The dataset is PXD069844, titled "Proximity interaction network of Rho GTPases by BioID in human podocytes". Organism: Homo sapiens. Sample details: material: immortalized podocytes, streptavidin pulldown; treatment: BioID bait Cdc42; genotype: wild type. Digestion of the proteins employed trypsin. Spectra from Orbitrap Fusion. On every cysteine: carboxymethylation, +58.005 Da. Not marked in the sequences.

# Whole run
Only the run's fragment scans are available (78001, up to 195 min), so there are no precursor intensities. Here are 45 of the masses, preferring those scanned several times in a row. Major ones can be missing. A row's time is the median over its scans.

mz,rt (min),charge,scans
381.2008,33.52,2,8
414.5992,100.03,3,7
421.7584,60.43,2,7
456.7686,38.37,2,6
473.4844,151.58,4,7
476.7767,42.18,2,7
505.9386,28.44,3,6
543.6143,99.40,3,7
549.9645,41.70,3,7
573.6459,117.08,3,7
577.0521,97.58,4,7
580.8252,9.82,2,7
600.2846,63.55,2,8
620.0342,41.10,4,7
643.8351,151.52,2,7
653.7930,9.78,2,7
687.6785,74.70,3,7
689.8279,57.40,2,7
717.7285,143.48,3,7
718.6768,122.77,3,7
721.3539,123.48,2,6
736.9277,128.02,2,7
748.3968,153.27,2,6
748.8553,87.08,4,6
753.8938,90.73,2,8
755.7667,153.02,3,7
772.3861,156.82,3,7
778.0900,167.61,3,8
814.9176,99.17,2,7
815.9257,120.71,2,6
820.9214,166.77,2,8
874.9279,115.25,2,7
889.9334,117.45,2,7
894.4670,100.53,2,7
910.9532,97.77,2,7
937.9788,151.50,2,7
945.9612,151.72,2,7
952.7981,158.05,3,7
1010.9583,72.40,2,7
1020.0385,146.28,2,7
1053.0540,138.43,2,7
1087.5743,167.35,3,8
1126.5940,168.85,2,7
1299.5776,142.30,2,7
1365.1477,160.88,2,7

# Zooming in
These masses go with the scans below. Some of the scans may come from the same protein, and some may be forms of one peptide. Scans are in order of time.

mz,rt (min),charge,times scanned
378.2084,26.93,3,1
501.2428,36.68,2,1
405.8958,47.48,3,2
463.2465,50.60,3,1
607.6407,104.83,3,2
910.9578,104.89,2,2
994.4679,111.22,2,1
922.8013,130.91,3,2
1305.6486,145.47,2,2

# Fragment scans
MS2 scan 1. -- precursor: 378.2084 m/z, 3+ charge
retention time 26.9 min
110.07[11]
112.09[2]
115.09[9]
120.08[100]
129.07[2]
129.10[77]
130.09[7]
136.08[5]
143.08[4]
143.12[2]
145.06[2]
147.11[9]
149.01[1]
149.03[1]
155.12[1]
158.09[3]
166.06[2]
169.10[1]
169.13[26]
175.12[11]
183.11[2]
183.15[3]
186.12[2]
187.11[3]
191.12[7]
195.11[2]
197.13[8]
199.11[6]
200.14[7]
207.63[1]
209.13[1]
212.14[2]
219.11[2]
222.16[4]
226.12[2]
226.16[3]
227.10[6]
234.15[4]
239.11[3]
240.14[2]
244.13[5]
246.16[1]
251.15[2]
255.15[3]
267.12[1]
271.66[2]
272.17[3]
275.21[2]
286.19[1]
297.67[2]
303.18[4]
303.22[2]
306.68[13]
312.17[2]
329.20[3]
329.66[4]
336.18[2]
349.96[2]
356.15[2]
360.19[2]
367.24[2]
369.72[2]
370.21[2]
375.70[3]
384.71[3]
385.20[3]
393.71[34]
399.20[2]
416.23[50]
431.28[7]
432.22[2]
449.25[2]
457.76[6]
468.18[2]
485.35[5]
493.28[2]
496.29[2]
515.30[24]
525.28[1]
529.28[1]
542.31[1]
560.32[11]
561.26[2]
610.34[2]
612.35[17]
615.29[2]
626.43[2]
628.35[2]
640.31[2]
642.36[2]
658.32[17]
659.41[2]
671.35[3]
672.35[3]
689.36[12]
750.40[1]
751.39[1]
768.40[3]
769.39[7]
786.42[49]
Annotation: {"F immonium": 120.08, "y1-H2O": 129.10, "y6": 786.42, "y6 2+": 393.71, "y5": 689.36, "y4": 560.32, "y1": 147.11, "a2": 191.12, "y1-NH3": 130.09, "y3": 431.28, "y6-NH3": 769.39, "y7 2+": 457.76, "y6-NH3 2+": 385.20, "b3-H2O": 329.20, "y6-H2O": 768.40, "y6-H2O 2+": 384.71, "y5-H2O": 671.35, "internal PEEQR": 640.31, "internal PEE": 356.15, "y2": 303.22, "b2": 219.11, "R-NH3 immonium": 112.09, "y8 2+": 493.28, "y5-H2O 2+": 336.18, "y4-H2O 2+": 271.66, "y7-NH3 2+": 449.25, "y2-NH3": 286.19, "y3-NH3 2+": 207.63}
Candidates:
#1 FAKPEEQRK: 0.99
Protein: Nucleolar GTP-binding protein 2 (GNL2, Q13823)

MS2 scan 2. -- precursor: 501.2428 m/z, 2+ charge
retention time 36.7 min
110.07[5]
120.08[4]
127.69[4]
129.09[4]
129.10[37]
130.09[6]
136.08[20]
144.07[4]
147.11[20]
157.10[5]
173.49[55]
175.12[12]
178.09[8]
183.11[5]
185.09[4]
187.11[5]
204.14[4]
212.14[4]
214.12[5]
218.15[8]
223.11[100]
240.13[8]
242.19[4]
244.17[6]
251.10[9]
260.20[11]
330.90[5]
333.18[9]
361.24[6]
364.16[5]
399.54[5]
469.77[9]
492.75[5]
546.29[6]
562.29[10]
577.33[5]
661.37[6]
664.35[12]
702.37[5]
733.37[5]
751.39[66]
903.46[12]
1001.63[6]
Annotation: {"a2": 223.11, "y7": 751.39, "y1-H2O": 129.10, "Y immonium": 136.08, "y1": 147.11, "y6": 664.35, "y2": 260.20, "b2": 251.10, "y3": 361.24, "y1-NH3": 130.09, "y5": 577.33, "y7-H2O": 733.37, "y2-H2O": 242.19}
Candidates:
#1 SYSSSETLK: 0.99
Protein: Teneurin-3 (TENM3, Q9P273) (or a close relative)

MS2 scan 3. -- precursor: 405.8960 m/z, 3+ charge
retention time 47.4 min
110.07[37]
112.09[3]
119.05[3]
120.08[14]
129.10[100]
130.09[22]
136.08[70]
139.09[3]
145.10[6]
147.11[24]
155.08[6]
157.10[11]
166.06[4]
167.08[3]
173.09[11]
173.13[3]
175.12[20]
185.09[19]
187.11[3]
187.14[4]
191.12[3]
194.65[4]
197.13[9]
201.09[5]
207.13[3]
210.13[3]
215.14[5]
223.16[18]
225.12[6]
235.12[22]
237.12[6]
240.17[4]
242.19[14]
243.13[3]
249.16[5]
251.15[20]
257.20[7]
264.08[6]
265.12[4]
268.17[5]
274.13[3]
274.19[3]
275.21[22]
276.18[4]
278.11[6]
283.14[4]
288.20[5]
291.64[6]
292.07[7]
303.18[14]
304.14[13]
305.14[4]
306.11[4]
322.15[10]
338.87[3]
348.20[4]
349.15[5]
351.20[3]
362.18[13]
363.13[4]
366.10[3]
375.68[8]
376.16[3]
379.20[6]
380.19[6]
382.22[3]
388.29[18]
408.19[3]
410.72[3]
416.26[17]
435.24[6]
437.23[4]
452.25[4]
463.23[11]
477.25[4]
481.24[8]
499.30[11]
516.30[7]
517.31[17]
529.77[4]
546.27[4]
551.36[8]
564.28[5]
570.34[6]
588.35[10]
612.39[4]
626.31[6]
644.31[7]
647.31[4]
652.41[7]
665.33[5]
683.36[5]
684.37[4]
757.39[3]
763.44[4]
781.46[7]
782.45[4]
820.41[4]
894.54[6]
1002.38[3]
Annotation: {"y1-H2O": 129.10, "Y immonium": 136.08, "H immonium": 110.07, "y1": 147.11, "y2": 275.21, "y1-NH3": 130.09, "b2": 185.09, "y3": 388.29, "internal HIE-H2O": 362.18, "b3-H2O": 304.14, "a2": 157.10, "b3": 322.15, "internal HIET": 481.24, "y4": 551.36, "y5": 652.41, "y6": 781.46, "y2-H2O": 257.20, "y8 2+": 516.30, "y7": 894.54, "internal HIE": 380.19, "b4": 435.24, "b5": 564.28, "b6": 665.33, "y6-H2O": 763.44, "y4 2+": 276.18, "b5-H2O": 546.27, "b6-H2O": 647.31, "y3 2+": 194.65, "y6-H2O 2+": 382.22, "b2-H2O": 167.08}
Candidates:
#1 SPHIETYLKK: 0.99
Protein: Nucleolar GTP-binding protein 2 (GNL2, Q13823)

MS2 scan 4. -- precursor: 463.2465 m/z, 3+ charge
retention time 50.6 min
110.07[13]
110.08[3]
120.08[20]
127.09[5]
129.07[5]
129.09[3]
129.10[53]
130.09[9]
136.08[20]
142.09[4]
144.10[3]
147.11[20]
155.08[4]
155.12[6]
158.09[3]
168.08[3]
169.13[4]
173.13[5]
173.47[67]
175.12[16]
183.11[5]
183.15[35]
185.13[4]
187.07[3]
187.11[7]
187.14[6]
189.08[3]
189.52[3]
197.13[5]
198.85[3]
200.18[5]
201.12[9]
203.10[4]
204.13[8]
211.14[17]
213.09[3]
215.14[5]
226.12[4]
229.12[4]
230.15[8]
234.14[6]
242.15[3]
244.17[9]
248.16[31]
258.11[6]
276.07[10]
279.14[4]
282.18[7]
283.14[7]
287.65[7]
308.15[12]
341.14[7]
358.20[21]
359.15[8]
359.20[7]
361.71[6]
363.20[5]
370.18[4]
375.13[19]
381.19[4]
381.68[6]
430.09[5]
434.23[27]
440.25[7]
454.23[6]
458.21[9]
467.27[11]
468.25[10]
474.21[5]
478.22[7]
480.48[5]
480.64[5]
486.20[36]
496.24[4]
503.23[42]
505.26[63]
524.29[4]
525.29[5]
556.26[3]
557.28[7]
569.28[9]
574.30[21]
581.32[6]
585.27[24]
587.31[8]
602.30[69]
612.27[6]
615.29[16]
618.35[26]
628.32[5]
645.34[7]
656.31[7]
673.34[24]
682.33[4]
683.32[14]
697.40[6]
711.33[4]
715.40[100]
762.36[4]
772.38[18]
Annotation: {"y7": 715.40, "b5": 602.30, "y5": 505.26, "y1-H2O": 129.10, "b4": 503.23, "b4-NH3": 486.20, "y2": 248.16, "y4": 434.23, "y6": 618.35, "b6": 673.34, "b5-NH3": 585.27, "y7 2+": 358.20, "a5": 574.30, "y1": 147.11, "internal VCN": 375.13, "b2-NH3": 211.14, "internal CN": 276.07, "internal PIAGE": 468.25, "y1-NH3": 130.09, "y2-H2O": 230.15, "internal API": 282.18, "b6-NH3": 656.31, "a6": 645.34, "internal AGE": 258.11, "internal AG": 129.07, "internal VCNV": 474.21, "a2": 200.18, "internal IA": 185.13, "internal IAG": 242.15, "internal GE": 187.07}
Candidates:
#1 KVCNVAPIAGETK: 0.99
Protein: Nucleolar GTP-binding protein 2 (GNL2, Q13823)

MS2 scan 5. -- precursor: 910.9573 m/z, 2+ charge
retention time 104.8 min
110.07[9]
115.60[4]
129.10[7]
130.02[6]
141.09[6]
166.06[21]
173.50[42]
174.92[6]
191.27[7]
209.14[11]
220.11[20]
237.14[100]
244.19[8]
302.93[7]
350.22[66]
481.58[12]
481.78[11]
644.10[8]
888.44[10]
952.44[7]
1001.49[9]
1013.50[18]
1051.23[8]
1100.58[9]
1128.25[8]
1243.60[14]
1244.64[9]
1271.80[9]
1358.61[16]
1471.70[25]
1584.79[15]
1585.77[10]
Annotation: {"b2": 237.14, "b3": 350.22, "y13": 1471.70, "y9": 1013.50, "y12": 1358.61, "y14": 1584.79, "y11": 1243.60, "a2": 209.14, "H immonium": 110.07, "y1-H2O": 129.10}
Candidates:
#1 VHILDTESFETTFGPK: 0.90
Protein: Nucleolar GTP-binding protein 2 (GNL2, Q13823)

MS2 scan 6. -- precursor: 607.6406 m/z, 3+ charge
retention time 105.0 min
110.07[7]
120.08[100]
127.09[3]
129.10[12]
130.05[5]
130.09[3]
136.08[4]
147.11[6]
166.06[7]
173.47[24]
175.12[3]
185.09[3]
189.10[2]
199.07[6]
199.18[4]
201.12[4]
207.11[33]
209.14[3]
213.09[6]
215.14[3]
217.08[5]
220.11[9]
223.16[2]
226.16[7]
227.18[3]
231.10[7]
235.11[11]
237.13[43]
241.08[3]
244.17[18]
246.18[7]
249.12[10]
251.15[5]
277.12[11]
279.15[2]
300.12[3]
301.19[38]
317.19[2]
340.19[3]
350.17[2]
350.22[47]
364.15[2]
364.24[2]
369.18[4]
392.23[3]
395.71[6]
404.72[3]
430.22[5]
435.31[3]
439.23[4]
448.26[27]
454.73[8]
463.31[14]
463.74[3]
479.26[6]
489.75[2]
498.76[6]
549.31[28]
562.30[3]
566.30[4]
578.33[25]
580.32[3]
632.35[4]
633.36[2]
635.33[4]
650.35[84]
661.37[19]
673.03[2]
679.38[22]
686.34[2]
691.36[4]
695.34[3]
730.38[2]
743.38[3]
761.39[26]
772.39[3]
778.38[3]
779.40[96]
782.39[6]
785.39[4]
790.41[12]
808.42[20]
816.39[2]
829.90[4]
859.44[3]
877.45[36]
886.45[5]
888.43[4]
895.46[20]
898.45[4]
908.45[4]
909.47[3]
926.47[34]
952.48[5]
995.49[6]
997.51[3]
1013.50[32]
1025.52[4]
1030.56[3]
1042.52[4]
Same neutral mass as scan 5, in a different charge state and at about the same time. Shared peaks include that scan's b2, b3 and y9.
Annotation: {"F immonium": 120.08, "y7": 779.40, "y6": 650.35, "b3": 350.22, "b2": 237.13, "y3": 301.19, "b8-H2O": 877.45, "y8": 926.47, "internal SF-CO": 207.11, "y9": 1013.50, "y5": 549.31, "y4": 448.26, "y7-H2O": 761.39, "b5": 578.33, "b6": 679.38, "b7": 808.42, "b8": 895.46, "b6-H2O": 661.37, "y2": 244.17, "b4": 463.31, "y1-H2O": 129.10, "b7-H2O": 790.41, "internal SF": 235.11, "internal FE": 277.12, "internal TF": 249.12, "y8-H2O 2+": 454.73, "y2-H2O": 226.16, "H immonium": 110.07, "internal TE": 231.10, "y1": 147.11, "internal HILD": 479.26, "b7-H2O 2+": 395.71, "y9-H2O": 995.49, "internal DT-H2O": 199.07, "internal TE-H2O": 213.09, "internal HI": 251.15, "internal DT": 217.08, "y8-H2O": 908.45, "b8-H2O 2+": 439.23, "internal IL-CO": 199.18, "b9": 1042.52, "y6-H2O": 632.35, "y1-NH3": 130.09, "b6 2+": 340.19, "y8 2+": 463.74, "internal IL": 227.18, "a2": 209.14, "b7 2+": 404.72, "a4": 435.31, "internal HI-CO": 223.16, "internal TTF": 350.17, "internal HIL": 364.24, "internal ESF": 364.15}
Candidates:
#1 VHILDTESFETTFGPK: 0.99
Protein: Nucleolar GTP-binding protein 2 (GNL2, Q13823)

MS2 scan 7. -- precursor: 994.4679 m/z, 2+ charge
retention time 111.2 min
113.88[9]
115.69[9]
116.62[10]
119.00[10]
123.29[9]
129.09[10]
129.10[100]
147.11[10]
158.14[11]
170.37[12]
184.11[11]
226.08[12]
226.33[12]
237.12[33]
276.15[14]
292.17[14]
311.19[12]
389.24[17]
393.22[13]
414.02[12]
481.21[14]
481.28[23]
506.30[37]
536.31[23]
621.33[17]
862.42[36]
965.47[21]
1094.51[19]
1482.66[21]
Annotation: {"y1-H2O": 129.10, "b4": 506.30, "y14 2+": 862.42, "a2": 237.12, "y4": 536.31, "y12": 1482.66, "y8": 965.47, "y9": 1094.51, "b5": 621.33, "y3": 389.24, "y2": 276.15, "internal YK": 292.17, "b3": 393.22, "y1": 147.11}
Candidates:
#1 TYKIDSWENAEDFLEK: 0.99
Protein: Nucleolar GTP-binding protein 2 (GNL2, Q13823)

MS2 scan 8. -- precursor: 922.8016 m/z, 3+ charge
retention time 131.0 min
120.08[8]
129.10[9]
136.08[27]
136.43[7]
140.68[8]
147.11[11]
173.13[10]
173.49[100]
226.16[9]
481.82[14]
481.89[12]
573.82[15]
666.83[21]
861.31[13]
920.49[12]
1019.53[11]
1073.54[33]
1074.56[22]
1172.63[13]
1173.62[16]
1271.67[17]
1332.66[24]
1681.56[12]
Annotation: {"b9": 1073.54, "Y immonium": 136.08, "y12": 1332.66, "y12 2+": 666.83, "y9": 1019.53, "y1": 147.11, "y1-H2O": 129.10, "F immonium": 120.08}
Candidates:
#1 RIFLIDCPGVVYPSEDSETDIVLK: 0.90
Protein: Nucleolar GTP-binding protein 2 (GNL2, Q13823)

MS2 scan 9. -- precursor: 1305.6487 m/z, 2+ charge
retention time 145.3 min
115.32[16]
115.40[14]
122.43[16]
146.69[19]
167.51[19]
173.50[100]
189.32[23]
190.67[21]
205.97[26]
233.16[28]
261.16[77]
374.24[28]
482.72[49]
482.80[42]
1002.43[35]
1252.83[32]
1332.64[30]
Annotation: {"b2": 261.16, "y12": 1332.64, "a2": 233.16, "b3": 374.24}
Candidates:
#1 IFLIDCPGVVYPSEDSETDIVLK: 0.60
Protein: Nucleolar GTP-binding protein 2 (GNL2, Q13823), if the peptide is right

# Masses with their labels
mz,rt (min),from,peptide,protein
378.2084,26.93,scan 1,FAKPEEQRK,GNL2
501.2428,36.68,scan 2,SYSSSETLK,TENM3 (or a close relative)
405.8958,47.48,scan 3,SPHIETYLKK,GNL2
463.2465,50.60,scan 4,KVCNVAPIAGETK,GNL2
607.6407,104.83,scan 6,VHILDTESFETTFGPK,GNL2
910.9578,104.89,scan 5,VHILDTESFETTFGPK,GNL2
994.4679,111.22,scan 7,TYKIDSWENAEDFLEK,GNL2
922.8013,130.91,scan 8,RIFLIDCPGVVYPSEDSETDIVLK,GNL2
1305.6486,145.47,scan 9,IFLIDCPGVVYPSEDSETDIVLK (uncertain),"GNL2, if the peptide is right"

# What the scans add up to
- Scans 1, 3, 4, 5, 6, 7 and 8: 6 peptides of Nucleolar GTP-binding protein 2 (GNL2, Q13823). These scans cover residues 132-147, 234-243, 334-346, 356-379, 409-424 and 633-641 of its 731 residues. Scan 9 may belong here too.